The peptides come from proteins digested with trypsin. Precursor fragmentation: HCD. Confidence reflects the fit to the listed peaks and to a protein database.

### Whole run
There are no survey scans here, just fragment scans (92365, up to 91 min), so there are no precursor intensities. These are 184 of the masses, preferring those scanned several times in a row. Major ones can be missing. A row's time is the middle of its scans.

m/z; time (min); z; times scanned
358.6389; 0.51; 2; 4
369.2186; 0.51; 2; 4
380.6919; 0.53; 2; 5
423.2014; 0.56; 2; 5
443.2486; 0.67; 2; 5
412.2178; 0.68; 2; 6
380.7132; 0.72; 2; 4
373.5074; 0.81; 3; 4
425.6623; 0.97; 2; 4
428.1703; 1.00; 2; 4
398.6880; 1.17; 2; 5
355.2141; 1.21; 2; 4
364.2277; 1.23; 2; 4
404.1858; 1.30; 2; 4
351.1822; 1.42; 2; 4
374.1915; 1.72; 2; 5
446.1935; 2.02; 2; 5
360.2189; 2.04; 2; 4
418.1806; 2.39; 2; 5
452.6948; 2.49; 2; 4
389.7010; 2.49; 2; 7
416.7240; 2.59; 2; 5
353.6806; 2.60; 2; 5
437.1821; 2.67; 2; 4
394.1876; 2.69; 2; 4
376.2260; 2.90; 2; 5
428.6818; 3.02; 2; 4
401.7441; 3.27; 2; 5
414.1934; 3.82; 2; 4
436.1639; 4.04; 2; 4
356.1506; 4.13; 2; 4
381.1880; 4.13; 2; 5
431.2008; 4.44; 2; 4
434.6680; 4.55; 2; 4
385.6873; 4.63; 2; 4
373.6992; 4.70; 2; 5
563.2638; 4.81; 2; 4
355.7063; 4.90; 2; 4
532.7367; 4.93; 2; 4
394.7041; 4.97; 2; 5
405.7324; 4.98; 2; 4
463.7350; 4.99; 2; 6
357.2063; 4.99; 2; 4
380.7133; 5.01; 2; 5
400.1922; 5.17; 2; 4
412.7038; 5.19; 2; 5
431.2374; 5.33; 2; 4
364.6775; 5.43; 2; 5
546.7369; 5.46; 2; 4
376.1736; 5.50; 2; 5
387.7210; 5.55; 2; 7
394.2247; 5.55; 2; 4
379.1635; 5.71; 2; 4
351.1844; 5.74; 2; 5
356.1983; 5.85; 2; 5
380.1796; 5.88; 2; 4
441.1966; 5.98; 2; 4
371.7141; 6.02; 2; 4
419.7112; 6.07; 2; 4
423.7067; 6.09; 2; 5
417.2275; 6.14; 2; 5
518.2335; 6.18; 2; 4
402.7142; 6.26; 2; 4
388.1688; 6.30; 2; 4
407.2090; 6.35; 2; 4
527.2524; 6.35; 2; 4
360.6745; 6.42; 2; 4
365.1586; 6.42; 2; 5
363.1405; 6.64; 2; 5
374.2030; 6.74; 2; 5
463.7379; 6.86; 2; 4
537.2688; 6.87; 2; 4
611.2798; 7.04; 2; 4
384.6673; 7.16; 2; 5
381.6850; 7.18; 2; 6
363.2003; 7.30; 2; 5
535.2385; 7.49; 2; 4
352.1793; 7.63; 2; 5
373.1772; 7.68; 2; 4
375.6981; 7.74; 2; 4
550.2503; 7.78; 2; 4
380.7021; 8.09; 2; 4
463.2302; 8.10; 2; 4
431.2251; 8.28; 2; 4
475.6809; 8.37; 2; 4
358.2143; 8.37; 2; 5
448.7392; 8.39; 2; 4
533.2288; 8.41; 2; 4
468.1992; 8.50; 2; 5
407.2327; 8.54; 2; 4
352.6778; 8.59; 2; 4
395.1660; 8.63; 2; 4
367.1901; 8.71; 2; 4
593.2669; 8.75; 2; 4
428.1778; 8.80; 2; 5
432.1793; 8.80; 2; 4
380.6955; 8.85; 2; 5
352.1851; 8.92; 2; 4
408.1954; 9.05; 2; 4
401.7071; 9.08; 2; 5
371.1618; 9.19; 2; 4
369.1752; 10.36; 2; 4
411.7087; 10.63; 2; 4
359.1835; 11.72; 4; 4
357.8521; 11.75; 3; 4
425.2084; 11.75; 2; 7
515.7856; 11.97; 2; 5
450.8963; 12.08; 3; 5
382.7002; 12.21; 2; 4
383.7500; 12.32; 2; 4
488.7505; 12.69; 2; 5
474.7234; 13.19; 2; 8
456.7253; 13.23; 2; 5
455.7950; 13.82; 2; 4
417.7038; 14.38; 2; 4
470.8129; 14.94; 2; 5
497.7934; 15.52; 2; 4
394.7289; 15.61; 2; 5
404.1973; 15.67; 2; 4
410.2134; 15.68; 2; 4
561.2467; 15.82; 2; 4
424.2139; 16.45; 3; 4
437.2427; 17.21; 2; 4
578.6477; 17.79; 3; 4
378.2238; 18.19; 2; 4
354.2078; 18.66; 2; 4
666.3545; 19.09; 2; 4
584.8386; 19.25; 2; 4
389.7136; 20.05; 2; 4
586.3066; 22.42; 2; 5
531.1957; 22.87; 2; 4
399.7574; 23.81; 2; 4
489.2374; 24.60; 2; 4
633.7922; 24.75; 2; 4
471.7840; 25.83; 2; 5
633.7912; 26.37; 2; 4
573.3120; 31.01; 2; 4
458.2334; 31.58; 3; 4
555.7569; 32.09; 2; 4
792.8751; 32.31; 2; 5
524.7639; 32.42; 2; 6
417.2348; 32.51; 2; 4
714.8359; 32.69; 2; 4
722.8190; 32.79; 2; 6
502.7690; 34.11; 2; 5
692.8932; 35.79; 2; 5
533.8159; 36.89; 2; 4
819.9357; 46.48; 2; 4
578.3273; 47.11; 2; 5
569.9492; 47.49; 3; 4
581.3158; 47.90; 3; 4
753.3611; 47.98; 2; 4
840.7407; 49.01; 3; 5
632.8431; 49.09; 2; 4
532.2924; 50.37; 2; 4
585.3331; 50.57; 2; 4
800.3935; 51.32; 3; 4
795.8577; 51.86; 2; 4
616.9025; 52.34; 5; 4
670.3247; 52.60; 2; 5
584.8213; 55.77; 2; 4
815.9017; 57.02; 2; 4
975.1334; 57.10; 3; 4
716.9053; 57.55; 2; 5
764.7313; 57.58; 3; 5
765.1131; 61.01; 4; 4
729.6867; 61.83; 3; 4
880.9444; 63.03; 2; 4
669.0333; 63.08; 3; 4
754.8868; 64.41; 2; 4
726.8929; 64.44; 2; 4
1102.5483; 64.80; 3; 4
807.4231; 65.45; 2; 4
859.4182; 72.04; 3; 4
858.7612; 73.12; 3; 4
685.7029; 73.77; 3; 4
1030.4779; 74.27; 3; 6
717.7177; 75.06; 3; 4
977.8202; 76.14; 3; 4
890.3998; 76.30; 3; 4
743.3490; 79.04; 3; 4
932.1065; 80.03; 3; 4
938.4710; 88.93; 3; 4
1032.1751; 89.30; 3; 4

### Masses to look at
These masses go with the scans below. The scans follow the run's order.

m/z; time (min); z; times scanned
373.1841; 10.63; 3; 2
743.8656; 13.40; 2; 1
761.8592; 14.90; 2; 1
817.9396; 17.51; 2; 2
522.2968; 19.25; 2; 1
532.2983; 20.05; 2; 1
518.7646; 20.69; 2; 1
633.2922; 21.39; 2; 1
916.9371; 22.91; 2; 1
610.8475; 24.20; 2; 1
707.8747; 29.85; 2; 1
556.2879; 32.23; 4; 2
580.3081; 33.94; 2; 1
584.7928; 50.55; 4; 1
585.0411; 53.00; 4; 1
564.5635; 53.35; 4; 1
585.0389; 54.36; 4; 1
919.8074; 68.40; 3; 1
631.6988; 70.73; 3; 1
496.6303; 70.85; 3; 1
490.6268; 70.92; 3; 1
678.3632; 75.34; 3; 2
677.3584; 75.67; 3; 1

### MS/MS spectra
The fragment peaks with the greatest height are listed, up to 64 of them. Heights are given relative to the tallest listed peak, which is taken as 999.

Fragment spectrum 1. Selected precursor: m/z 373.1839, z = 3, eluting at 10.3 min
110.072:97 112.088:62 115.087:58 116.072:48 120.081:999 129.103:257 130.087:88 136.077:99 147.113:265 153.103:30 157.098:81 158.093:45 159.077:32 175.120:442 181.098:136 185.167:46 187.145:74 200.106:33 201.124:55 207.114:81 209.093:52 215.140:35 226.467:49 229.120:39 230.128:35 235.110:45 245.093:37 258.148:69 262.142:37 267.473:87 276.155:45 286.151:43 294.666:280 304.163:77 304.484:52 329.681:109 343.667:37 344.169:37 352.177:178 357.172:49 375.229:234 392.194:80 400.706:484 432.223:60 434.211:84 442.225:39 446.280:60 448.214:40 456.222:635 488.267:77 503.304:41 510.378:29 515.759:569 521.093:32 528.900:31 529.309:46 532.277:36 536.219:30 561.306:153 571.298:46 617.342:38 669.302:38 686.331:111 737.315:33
Peptide: SFT[Dehydrated]PDRQER (prob. 0.90)
Ion assignments:
112.09  R-NH3 immonium
120.08  F immonium
153.10  int. T[Dehydrated]P-CO
158.09  y1-NH3+
175.12  y1+
181.10  int. T[Dehydrated]P
207.11  a2+
235.11  b2+
267.47  y6+++
286.15  y2-H2O+
294.67  y4++
304.16  y2+
343.67  b6++
352.18  y5++
392.19  y6-NH3++
400.71  y6++
432.22  y3+
442.23  y7++
515.76  y8++
571.30  y4-NH3+
669.30  b6-NH3+
686.33  b6+

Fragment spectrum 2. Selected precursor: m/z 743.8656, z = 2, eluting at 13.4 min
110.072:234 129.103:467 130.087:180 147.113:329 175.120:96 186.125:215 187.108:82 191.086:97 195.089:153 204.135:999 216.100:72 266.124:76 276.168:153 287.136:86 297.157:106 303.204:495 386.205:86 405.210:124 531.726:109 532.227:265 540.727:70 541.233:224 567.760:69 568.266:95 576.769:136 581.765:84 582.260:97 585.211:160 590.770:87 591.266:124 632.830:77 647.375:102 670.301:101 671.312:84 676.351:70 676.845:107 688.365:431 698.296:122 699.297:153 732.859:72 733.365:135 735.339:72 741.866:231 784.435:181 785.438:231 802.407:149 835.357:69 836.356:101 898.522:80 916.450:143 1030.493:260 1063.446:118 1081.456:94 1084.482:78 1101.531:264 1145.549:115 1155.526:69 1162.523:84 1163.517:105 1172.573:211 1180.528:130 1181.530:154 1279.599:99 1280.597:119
Peptide: VSQAANNNP[Oxidation]AVETR (prob. 0.70); alternatively anything else (prob. 0.30)
Ion assignments:
175.12  y1+
187.11  b2+
276.17  y2+
287.14  int. SQA
297.16  b3-H2O+
386.21  b4+
405.21  y3+
688.37  y6+
802.41  y7+
916.45  y8+
1030.49  y9+
1101.53  y10+
1172.57  y11+

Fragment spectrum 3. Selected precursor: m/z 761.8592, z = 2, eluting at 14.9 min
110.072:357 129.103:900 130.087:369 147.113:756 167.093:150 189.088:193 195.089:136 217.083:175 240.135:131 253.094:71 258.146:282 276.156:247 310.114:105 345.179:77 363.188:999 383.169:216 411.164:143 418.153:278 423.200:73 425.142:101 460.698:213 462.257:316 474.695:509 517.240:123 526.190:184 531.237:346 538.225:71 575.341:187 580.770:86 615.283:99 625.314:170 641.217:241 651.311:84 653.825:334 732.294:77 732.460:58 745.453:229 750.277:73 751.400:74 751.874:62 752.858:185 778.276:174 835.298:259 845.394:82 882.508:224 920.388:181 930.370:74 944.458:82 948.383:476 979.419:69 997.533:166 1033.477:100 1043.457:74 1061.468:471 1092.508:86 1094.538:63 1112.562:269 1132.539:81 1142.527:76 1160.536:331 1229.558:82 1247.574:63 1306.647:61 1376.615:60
Peptide: SEGHDDHGLLVSEK (prob. 0.99)
Ion assignments:
110.07  H immonium
129.10  y1-H2O+
130.09  y1-NH3+
147.11  y1+
167.09  int. GH-CO
189.09  a2+
195.09  int. GH
217.08  b2+
253.09  int. HD
258.15  y2-H2O+
276.16  y2+
310.11  int. GHD
345.18  y3-H2O+
363.19  y3+
383.17  a4+
411.16  b4+
418.15  b8++
423.20  int. DHGL
425.14  int. GHDD
462.26  y4+
474.70  b9++
526.19  b5+
531.24  b10++
575.34  y5+
580.77  b11++
615.28  b12-H2O++
625.31  y11++
641.22  b6+
653.83  y12++
745.45  y7+
752.86  precursor-H2O++
778.28  b7+
835.30  b8+
882.51  y8+
920.39  a9+
930.37  b9-H2O+
948.38  b9+
997.53  y9+
1033.48  a10+
1043.46  b10-H2O+
1061.47  b10+
1112.56  y10+
1132.54  a11+
1142.53  b11-H2O+
1160.54  b11+
1229.56  b12-H2O+
1247.57  b12+
1306.65  y12+
1376.62  b13+

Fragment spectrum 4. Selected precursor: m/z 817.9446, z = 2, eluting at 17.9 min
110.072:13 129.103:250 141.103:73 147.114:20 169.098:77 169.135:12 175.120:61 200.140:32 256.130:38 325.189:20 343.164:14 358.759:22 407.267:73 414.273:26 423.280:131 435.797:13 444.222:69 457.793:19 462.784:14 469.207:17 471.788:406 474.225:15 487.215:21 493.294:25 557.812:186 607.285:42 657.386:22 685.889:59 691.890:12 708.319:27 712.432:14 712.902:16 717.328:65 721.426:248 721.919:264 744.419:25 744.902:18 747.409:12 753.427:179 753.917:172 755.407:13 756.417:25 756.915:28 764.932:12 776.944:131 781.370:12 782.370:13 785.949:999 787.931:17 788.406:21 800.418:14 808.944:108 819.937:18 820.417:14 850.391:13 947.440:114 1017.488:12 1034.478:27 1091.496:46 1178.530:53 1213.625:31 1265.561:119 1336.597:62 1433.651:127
Peptide: not identified

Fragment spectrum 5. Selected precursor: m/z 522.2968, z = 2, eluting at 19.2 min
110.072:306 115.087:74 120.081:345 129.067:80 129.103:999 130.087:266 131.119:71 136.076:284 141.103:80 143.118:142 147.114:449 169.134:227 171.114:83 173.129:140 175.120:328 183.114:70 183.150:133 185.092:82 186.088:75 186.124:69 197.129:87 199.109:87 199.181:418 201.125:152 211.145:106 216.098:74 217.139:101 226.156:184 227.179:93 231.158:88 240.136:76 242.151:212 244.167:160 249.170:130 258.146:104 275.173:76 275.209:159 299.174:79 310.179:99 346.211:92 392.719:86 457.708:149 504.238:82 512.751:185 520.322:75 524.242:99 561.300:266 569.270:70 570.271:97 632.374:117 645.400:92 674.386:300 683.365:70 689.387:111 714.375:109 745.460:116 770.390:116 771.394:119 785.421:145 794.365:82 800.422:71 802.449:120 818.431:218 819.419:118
Peptide: AGLQLSQAQK (prob. 0.99)
Ion assignments:
129.07  b2+
129.10  y1-H2O+
130.09  y1-NH3+
147.11  y1+
242.15  b3+
258.15  y2-NH3+
275.17  y2+
299.17  int. GLQ
346.21  y3+
392.72  y7-H2O++
561.30  y5+
674.39  y6+
785.42  y7-NH3+
802.45  y7+

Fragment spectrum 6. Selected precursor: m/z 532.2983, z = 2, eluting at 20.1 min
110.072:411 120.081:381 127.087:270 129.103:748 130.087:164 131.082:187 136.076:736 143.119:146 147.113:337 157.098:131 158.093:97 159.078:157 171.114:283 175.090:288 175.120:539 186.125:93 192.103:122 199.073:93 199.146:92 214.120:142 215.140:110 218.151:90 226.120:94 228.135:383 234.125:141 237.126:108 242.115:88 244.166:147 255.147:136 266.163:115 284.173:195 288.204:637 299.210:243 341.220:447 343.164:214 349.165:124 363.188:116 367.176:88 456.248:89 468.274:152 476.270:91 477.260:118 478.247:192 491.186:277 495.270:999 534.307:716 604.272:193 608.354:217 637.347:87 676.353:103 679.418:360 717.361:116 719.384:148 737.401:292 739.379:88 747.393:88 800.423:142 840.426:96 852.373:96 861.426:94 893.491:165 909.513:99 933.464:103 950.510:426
Peptide: IGGVEIPNHK (prob. 0.99)
Ion assignments:
110.07  H immonium
129.10  y1-H2O+
130.09  y1-NH3+
143.12  a2+
147.11  y1+
171.11  b2+
214.12  int. GGV
228.14  b3+
266.16  y2-H2O+
284.17  y2+
343.16  int. GGVE
349.17  int. PNH
456.25  b5+
477.26  y4-H2O+
478.25  y4-NH3+
495.27  y4+
608.35  y5+
719.38  y6-H2O+
737.40  y6+
893.49  y8+
950.51  y9+

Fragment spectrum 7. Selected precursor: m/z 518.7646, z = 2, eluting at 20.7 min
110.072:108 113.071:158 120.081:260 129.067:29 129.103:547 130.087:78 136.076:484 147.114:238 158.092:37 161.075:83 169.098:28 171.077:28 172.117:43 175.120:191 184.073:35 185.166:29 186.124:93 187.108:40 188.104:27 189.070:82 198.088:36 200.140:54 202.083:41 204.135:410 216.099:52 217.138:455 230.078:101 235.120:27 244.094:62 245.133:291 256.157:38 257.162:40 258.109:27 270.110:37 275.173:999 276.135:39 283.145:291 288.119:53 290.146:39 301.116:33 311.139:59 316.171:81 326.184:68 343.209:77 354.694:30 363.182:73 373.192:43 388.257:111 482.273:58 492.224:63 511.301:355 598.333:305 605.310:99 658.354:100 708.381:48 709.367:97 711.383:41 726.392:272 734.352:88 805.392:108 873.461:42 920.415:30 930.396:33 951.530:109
Peptide: YFQSPAPAR (prob. 0.99)
Ion assignments:
120.08  F immonium
136.08  Y immonium
158.09  y1-NH3+
175.12  y1+
256.16  y5++
283.15  a2+
311.14  b2+
326.18  y3-NH3+
343.21  y3+
354.69  y7-H2O++
511.30  y5+
598.33  y6+
708.38  y7-H2O+
709.37  y7-NH3+
726.39  y7+
873.46  y8+

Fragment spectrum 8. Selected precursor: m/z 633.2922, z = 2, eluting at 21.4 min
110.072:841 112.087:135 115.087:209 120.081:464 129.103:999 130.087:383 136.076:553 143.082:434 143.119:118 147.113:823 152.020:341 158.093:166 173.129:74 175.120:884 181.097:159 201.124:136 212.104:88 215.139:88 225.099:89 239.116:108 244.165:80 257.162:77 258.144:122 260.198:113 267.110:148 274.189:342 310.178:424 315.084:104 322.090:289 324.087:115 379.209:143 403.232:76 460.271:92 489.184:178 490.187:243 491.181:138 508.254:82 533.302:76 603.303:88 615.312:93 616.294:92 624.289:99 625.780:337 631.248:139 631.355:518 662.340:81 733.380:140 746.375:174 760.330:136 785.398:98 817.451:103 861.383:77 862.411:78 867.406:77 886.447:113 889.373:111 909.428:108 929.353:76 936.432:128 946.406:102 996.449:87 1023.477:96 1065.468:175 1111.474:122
Peptide: QNNYDEVVER (prob. 0.95)
Ion assignments:
112.09  R-NH3 immonium
136.08  Y immonium
158.09  y1-NH3+
175.12  y1+
225.10  b2-H2O+
403.23  y3+
624.29  precursor-H2O++
746.38  y6+
909.43  y7+
1023.48  y8+
Probable second peptide in the scan: RDEMVEEGFR (2+), giving y3+ 379.21, y4+ 508.25, b6+ 760.33, y7+ 867.41, b7+ 889.37, y8+ 996.45, y9+ 1111.47

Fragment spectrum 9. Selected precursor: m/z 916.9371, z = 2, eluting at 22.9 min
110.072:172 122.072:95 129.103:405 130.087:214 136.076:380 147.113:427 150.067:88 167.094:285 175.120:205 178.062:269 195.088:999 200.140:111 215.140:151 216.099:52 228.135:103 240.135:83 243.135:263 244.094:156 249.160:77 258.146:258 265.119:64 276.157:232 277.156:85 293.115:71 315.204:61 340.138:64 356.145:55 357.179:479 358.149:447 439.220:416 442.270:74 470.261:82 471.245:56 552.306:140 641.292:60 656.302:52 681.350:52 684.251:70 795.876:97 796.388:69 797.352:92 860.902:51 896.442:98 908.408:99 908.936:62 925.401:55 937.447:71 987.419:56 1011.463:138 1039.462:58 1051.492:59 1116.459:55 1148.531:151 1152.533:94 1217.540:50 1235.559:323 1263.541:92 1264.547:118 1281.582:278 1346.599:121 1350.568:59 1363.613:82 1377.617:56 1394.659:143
Peptide: IENLQSHDNTEIYEK (prob. 0.99)
Ion assignments:
110.07  H immonium
129.10  y1-H2O+
130.09  y1-NH3+
136.08  Y immonium
147.11  y1+
200.14  int. NL-CO
215.14  a2+
216.10  int. QS
228.14  int. NL
243.14  b2+
244.09  int. EN
249.16  int. IY-CO
258.15  y2-H2O+
265.12  int. YE-CO
276.16  y2+
277.16  int. IY
293.12  int. YE
357.18  b3+
439.22  y3+
442.27  a4+
470.26  b4+
552.31  y4+
641.29  b11++
681.35  y5+
795.88  y13++
896.44  y7+
937.45  b8+
1011.46  y8+
1051.49  b9+
1148.53  y9+
1152.53  b10+
1217.54  y10-H2O+
1235.56  y10+
1264.55  b11-NH3+
1281.58  b11+
1346.60  y11-NH3+
1363.61  y11+
1394.66  b12+

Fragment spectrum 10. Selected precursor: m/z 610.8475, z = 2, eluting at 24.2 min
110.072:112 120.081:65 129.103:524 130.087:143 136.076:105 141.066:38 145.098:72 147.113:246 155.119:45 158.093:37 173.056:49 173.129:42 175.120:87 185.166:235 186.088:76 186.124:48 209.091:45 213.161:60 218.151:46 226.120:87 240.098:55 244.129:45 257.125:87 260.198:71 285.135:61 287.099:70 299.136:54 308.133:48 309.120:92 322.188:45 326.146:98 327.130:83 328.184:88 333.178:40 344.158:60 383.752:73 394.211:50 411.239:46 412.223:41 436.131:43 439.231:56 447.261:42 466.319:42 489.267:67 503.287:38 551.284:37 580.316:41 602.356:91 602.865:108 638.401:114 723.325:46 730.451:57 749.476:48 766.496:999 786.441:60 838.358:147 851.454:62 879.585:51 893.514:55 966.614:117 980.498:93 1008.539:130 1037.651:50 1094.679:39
Peptide: VIDYKVENIK (prob. 0.99)
Ion assignments:
129.10  y1-H2O+
130.09  y1-NH3+
136.08  Y immonium
147.11  y1+
185.17  a2+
213.16  b2+
260.20  y2+
328.18  b3+
447.26  y7++
503.29  y4+
602.36  y5+
730.45  y6+
893.51  y7+
1008.54  y8+

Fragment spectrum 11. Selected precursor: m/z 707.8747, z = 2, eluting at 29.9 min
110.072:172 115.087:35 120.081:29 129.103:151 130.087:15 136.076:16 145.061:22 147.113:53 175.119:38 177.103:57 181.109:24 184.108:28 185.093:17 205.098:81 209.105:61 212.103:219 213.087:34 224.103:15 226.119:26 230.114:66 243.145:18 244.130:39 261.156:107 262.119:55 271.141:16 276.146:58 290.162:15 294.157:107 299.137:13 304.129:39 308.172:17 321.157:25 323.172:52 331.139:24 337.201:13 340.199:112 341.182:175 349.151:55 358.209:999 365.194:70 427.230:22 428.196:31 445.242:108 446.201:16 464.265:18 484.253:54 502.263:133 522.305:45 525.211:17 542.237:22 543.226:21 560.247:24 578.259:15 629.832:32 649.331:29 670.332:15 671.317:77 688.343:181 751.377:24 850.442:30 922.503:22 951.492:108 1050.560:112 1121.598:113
Peptide: GVHAVTVNDYLAR (prob. 0.99)
Ion assignments:
110.07  H immonium
129.10  a2+
136.08  Y immonium
175.12  y1+
276.15  b3-H2O+
294.16  b3+
308.17  int. VHA
337.20  a4+
365.19  b4+
464.27  b5+
522.31  y4+
629.83  y11++
751.38  y6+
850.44  y7+
951.49  y8+
1050.56  y9+
1121.60  y10+

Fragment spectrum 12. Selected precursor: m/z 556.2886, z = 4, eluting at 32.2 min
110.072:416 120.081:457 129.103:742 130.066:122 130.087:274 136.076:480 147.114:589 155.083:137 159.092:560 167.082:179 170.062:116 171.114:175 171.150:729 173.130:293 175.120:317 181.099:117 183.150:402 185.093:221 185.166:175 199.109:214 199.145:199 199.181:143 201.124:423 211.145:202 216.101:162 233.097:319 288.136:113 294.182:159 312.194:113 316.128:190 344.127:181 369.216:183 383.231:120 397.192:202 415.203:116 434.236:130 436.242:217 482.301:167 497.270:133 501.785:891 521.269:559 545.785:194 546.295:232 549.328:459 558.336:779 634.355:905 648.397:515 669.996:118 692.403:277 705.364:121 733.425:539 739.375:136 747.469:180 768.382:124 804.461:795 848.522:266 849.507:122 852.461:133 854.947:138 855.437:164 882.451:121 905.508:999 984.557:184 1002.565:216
Peptide: VVWEVAEHKEGEHPSITFK (prob. 0.90)
Ion assignments:
110.07  H immonium
120.08  F immonium
129.10  y1-H2O+
130.09  y1-NH3+
147.11  y1+
159.09  W immonium
171.15  a2+
199.15  b2+
294.18  y2+
546.30  int. PSITF
692.40  y6+
705.36  y12++
854.95  y15++

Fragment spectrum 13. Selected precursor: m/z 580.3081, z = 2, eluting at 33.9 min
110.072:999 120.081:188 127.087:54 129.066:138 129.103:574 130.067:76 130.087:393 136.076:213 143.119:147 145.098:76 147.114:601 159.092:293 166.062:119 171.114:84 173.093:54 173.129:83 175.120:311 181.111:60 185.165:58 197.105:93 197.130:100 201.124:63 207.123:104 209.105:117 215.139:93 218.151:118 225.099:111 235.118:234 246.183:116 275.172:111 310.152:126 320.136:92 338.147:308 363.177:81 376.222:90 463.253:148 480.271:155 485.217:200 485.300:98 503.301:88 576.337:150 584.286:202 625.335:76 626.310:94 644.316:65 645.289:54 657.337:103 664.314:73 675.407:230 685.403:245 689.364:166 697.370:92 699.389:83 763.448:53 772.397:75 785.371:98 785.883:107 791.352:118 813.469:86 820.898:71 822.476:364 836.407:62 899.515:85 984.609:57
Peptide: [Acetyl]-ASHFVLSTGAK (prob. 0.99)
Ion assignments:
110.07  H immonium
120.08  F immonium
129.07  int. GA
129.10  y1-H2O+
130.09  y1-NH3+
147.11  y1+
173.09  a2+
197.11  int. SH-CO
201.12  y2-NH3+
218.15  y2+
225.10  int. SH
275.17  y3+
310.15  a3+
320.14  b3-H2O+
338.15  b3+
376.22  y4+
463.25  y5+
480.27  y9++
485.22  b4+
576.34  y6+
584.29  b5+
675.41  y7+
697.37  b6+
822.48  y8+

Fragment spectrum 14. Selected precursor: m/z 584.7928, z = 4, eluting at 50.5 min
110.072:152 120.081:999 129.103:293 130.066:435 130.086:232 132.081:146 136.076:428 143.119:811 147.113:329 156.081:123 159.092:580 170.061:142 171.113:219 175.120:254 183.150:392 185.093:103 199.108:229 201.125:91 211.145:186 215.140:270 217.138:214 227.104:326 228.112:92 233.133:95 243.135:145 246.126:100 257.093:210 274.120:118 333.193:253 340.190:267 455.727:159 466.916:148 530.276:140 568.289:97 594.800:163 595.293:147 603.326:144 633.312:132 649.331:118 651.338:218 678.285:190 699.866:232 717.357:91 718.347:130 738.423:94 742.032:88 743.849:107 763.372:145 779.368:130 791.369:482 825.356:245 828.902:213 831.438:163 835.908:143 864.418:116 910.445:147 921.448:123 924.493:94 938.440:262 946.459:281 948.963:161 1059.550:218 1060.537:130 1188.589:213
Peptide: INDRYEFPLELDLDRENGK (prob. 0.99)
Ion assignments:
120.08  F immonium
129.10  y1-H2O+
130.09  y1-NH3+
136.08  Y immonium
147.11  y1+
340.19  int. PLE
466.92  y12+++
530.28  y9++
594.80  y10++
603.33  y5+
651.34  y11++
699.87  y12++
718.35  y6+
763.37  a6+
791.37  b6+
831.44  y7+
910.45  y15-H2O++
938.44  b7+
946.46  y8+
1059.55  y9+
1188.59  y10+

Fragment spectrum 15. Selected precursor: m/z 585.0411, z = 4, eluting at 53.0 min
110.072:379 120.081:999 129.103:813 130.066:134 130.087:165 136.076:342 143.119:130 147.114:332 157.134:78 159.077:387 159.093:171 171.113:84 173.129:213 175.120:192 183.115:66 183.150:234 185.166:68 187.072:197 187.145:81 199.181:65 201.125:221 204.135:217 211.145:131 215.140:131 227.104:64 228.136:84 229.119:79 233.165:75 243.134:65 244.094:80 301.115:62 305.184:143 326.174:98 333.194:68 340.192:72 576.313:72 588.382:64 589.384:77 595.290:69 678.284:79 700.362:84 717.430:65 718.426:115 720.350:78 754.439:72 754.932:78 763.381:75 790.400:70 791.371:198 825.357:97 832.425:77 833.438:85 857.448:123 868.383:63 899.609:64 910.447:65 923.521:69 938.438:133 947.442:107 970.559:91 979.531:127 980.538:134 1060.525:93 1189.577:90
Relative to scan 14, this peptide measures about 0.99 Da heavier. The peaks in common include scan 14's b6+, b7+ and y1+. Moved by the same mass, divided by the ion's charge: that scan's y7+ to 832.43, y8+ to 947.44, y9+ to 1060.53, y10+ to 1189.58, y10++ to 595.29.
Peptide: INDRYEFPLELDLDREN[Deamidated]GK (prob. 0.95)
Ion assignments:
120.08  F immonium
129.10  y1-H2O+
130.09  y1-NH3+
136.08  Y immonium
147.11  y1+
204.14  y2+
228.14  b2+
595.29  y10++
700.36  y12++
763.38  a6+
791.37  b6+
832.43  y7+
910.45  a7+
938.44  b7+
947.44  y8+
1060.53  y9+
1189.58  y10+

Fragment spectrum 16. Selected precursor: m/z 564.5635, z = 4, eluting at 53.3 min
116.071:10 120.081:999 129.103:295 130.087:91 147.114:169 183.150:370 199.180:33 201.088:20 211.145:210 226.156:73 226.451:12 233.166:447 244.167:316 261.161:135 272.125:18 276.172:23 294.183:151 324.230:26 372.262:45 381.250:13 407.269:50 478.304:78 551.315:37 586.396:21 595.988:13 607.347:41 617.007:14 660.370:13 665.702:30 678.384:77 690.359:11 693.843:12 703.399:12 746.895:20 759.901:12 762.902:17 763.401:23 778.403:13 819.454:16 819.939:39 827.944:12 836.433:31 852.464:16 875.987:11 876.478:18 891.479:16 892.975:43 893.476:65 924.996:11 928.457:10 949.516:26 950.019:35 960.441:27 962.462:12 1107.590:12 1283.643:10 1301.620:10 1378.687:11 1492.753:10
Peptide: LALAFALM[Oxidation]SSNRNSTVRIFK (prob. 0.60); alternatively LFSSLFSSSSLPFRGRGGKPK (prob. 0.10); alternatively anything else (prob. 0.30)
Ion assignments (best match):
120.08  F immonium
129.10  y1-H2O+
130.09  y1-NH3+
147.11  y1+
276.17  y2-H2O+
294.18  y2+
407.27  y3+
617.01  b17+++
746.90  b14++
778.40  y13++
925.00  b17++
1492.75  b14+

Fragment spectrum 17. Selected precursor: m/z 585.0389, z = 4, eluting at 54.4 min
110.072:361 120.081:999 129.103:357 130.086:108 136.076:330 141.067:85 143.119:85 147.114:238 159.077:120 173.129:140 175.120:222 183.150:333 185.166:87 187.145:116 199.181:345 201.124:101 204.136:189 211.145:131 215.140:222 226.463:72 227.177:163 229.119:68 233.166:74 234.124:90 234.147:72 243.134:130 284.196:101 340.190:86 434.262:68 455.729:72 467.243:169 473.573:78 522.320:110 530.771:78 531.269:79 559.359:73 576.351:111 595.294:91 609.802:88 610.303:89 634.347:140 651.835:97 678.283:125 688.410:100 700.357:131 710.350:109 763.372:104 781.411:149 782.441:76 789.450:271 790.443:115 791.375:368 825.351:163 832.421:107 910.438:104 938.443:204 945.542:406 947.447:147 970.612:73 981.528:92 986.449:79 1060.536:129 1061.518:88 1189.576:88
The same precursor as scan 15. Shared peaks include scan 15's y1+, y2+, y7+, y8+, y9+, y10+, y10++ and y12++.
Peptide: INDRYEFPLELDLDREN[Deamidated]GK (prob. 0.90)
Ion assignments:
120.08  F immonium
129.10  y1-H2O+
130.09  y1-NH3+
136.08  Y immonium
147.11  y1+
204.14  y2+
340.19  int. PLE
467.24  y12+++
530.77  y9++
531.27  y9++ iso1
595.29  y10++
651.84  y11++
700.36  y12++
791.38  b6+
832.42  y7+
938.44  b7+
947.45  y8+
1060.54  y9+
1189.58  y10+

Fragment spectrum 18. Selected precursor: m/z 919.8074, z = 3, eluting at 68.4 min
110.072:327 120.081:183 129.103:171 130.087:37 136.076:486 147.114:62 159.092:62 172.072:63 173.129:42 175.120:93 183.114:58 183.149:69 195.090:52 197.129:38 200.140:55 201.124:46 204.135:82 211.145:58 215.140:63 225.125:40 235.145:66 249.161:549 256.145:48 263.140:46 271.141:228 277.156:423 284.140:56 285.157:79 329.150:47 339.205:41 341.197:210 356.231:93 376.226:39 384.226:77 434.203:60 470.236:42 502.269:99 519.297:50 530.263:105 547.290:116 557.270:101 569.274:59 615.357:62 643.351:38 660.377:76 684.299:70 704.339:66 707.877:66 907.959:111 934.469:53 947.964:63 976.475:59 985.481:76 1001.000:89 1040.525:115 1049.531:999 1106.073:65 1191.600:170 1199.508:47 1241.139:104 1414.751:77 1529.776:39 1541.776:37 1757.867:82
Peptide: IYVGNIPWGIDDARLEQLFSEHGK (prob. 0.99)
Ion assignments:
110.07  H immonium
120.08  F immonium
129.10  y1-H2O+
130.09  y1-NH3+
136.08  Y immonium
147.11  y1+
159.09  W immonium
172.07  int. GN
183.15  int. IP-CO
195.09  int. HG
204.14  y2+
211.15  int. IP
235.15  int. YV-CO
249.16  a2+
256.15  int. PW-CO
263.14  int. YV
271.14  int. VGN
277.16  b2+
284.14  int. PW
285.16  int. GNI
341.20  y3+
376.23  b3+
384.23  int. VGNI
434.20  int. YVGN
470.24  y4+
519.30  a5+
530.26  b5-NH3+
547.29  b5+
557.27  y5+
569.27  int. PWGID
643.35  b6-NH3+
660.38  b6+
684.30  int. PWGIDD
704.34  y6+
707.88  y12++
907.96  y16++
1001.00  y17++
1040.53  y18-H2O++
1049.53  y18++
1106.07  y19++
1191.60  y21++
1241.14  y22++
1414.75  y12+
1529.78  y13+

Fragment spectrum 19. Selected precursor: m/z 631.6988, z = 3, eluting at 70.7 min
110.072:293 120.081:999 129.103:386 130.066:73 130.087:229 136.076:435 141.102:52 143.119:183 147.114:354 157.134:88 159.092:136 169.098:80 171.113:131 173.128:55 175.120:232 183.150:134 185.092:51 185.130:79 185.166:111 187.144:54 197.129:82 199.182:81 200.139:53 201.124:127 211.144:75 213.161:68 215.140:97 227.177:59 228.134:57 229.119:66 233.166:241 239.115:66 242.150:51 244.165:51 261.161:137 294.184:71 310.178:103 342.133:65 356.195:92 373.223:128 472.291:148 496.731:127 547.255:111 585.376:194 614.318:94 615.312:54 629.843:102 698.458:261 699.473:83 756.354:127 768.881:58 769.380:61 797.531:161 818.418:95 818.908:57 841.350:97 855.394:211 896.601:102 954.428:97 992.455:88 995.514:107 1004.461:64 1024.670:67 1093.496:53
Peptide: IDQDVNAIQVVILVPTR (prob. 0.99)
Ion assignments:
175.12  y1+
201.12  a2+
228.13  y4-NH3++
229.12  b2+
356.20  y3-NH3+
373.22  y3+
472.29  y4+
585.38  y5+
698.46  y6+
756.35  b7+
797.53  y7+
896.60  y8+
1024.67  y9+

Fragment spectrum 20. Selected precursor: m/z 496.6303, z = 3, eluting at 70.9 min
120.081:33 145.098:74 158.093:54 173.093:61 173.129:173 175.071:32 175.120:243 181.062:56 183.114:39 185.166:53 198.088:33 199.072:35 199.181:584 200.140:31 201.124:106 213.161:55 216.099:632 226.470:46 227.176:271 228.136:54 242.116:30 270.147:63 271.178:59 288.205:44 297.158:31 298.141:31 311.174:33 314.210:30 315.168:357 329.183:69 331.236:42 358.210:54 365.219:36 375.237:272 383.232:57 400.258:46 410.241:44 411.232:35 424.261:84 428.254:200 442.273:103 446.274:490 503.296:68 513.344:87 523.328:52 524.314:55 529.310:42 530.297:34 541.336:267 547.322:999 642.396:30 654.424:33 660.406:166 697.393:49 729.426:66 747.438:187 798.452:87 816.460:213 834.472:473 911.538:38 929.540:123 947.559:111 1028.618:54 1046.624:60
Peptide: LISQVISSLTASLR (prob. 0.99)
Ion assignments:
145.10  int. TA-CO
158.09  y1-NH3+
173.09  int. TA
173.13  int. IS-CO
175.07  int. SS
175.12  y1+
183.11  int. IS-H2O
185.17  int. VI-CO
198.09  int. SQ-H2O
199.18  a2+
200.14  int. QV-CO
201.12  int. IS
213.16  int. VI
216.10  int. SQ
227.18  b2+
228.14  int. QV
271.18  y2-NH3+
288.21  y2+
297.16  int. SQV-H2O
311.17  int. ISQ-H2O
314.21  b3+
315.17  int. SQV
329.18  int. ISQ
358.21  y3-NH3+
365.22  y7-H2O++
375.24  y3+
424.26  b4-H2O+
428.25  int. ISQV
442.27  b4+
446.27  y4+
513.34  a5+
523.33  b5-H2O+
524.31  b5-NH3+
529.31  y5-H2O+
530.30  y5-NH3+
541.34  b5+
547.32  y5+
642.40  y6-H2O+
654.42  b6+
660.41  y6+
729.43  y7-H2O+
747.44  y7+
816.46  y8-H2O+
834.47  y8+
929.54  y9-H2O+
947.56  y9+
1028.62  y10-H2O+
1046.62  y10+

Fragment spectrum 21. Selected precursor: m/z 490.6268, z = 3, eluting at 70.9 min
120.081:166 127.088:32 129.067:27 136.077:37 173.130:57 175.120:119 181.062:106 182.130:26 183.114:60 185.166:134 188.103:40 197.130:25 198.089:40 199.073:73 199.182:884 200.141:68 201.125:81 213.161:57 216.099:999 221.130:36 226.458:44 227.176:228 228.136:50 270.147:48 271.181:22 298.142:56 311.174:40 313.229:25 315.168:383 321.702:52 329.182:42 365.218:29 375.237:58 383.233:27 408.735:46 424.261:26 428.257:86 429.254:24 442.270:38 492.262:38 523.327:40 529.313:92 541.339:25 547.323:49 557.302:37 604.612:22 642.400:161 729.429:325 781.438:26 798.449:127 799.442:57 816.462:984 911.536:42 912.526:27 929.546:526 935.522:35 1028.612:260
Peptide: not identified

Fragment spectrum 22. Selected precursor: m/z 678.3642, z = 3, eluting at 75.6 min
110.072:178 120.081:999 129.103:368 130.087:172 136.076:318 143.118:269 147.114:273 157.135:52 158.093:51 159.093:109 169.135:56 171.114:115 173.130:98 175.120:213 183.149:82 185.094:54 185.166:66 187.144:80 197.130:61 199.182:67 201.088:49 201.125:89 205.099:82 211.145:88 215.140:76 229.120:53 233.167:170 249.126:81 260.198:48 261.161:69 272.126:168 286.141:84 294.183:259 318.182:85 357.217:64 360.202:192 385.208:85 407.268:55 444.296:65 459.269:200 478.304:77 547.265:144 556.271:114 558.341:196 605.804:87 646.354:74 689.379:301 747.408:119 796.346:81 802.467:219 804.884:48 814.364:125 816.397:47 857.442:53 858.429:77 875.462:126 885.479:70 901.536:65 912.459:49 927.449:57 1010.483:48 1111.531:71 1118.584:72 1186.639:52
Peptide: VPDENASTITTVLMVVGAGR with an M+3 precursor (prob. 0.99)
Ion assignments:
158.09  y1-NH3+
169.14  a2+
175.12  y1+
197.13  b2+
360.20  y4+
459.27  y5+
558.34  y6+
689.38  y7+
796.35  b8-H2O+
802.47  y8+
814.36  b8+
901.54  y9+
927.45  b9+
1010.48  b10-H2O+
1111.53  b11-H2O+

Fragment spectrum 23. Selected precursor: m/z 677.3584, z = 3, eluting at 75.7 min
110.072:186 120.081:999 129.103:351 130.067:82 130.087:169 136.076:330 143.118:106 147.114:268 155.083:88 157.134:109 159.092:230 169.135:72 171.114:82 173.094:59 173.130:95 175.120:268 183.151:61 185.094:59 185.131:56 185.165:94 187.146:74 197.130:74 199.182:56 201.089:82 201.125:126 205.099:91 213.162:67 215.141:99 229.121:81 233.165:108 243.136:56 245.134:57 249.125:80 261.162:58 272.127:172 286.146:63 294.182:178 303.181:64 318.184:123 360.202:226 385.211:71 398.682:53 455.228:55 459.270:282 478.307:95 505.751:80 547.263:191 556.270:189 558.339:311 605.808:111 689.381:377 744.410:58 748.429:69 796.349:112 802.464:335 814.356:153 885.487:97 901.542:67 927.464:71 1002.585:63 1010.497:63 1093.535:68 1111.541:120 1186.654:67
Peptide: VPDENASTITTVLMVVGAGR (prob. 0.99)
Ion assignments:
169.14  a2+
175.12  y1+
197.13  b2+
303.18  y3+
360.20  y4+
459.27  y5+
558.34  y6+
689.38  y7+
796.35  b8-H2O+
802.46  y8+
814.36  b8+
901.54  y9+
1002.59  y10+
1010.50  b10-H2O+
1111.54  b11-H2O+

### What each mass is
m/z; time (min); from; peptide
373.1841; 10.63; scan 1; SFT[Dehydrated]PDRQER
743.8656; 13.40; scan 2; VSQAANNNP[Oxidation]AVETR (uncertain)
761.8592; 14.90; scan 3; SEGHDDHGLLVSEK
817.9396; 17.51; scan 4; unknown
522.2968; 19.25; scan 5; AGLQLSQAQK
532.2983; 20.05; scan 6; IGGVEIPNHK
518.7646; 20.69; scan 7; YFQSPAPAR
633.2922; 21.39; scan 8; QNNYDEVVER
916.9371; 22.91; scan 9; IENLQSHDNTEIYEK
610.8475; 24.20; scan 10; VIDYKVENIK
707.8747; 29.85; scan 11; GVHAVTVNDYLAR
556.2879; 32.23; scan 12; VVWEVAEHKEGEHPSITFK
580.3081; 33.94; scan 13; [Acetyl]-ASHFVLSTGAK
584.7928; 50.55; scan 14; INDRYEFPLELDLDRENGK
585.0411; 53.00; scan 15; INDRYEFPLELDLDREN[Deamidated]GK
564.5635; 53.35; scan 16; LALAFALM[Oxidation]SSNRNSTVRIFK (uncertain)
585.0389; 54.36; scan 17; INDRYEFPLELDLDREN[Deamidated]GK
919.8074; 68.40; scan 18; IYVGNIPWGIDDARLEQLFSEHGK
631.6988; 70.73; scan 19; IDQDVNAIQVVILVPTR
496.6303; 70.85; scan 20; LISQVISSLTASLR
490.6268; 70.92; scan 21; unknown
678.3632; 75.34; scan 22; VPDENASTITTVLMVVGAGR with an M+3 precursor
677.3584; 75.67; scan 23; VPDENASTITTVLMVVGAGR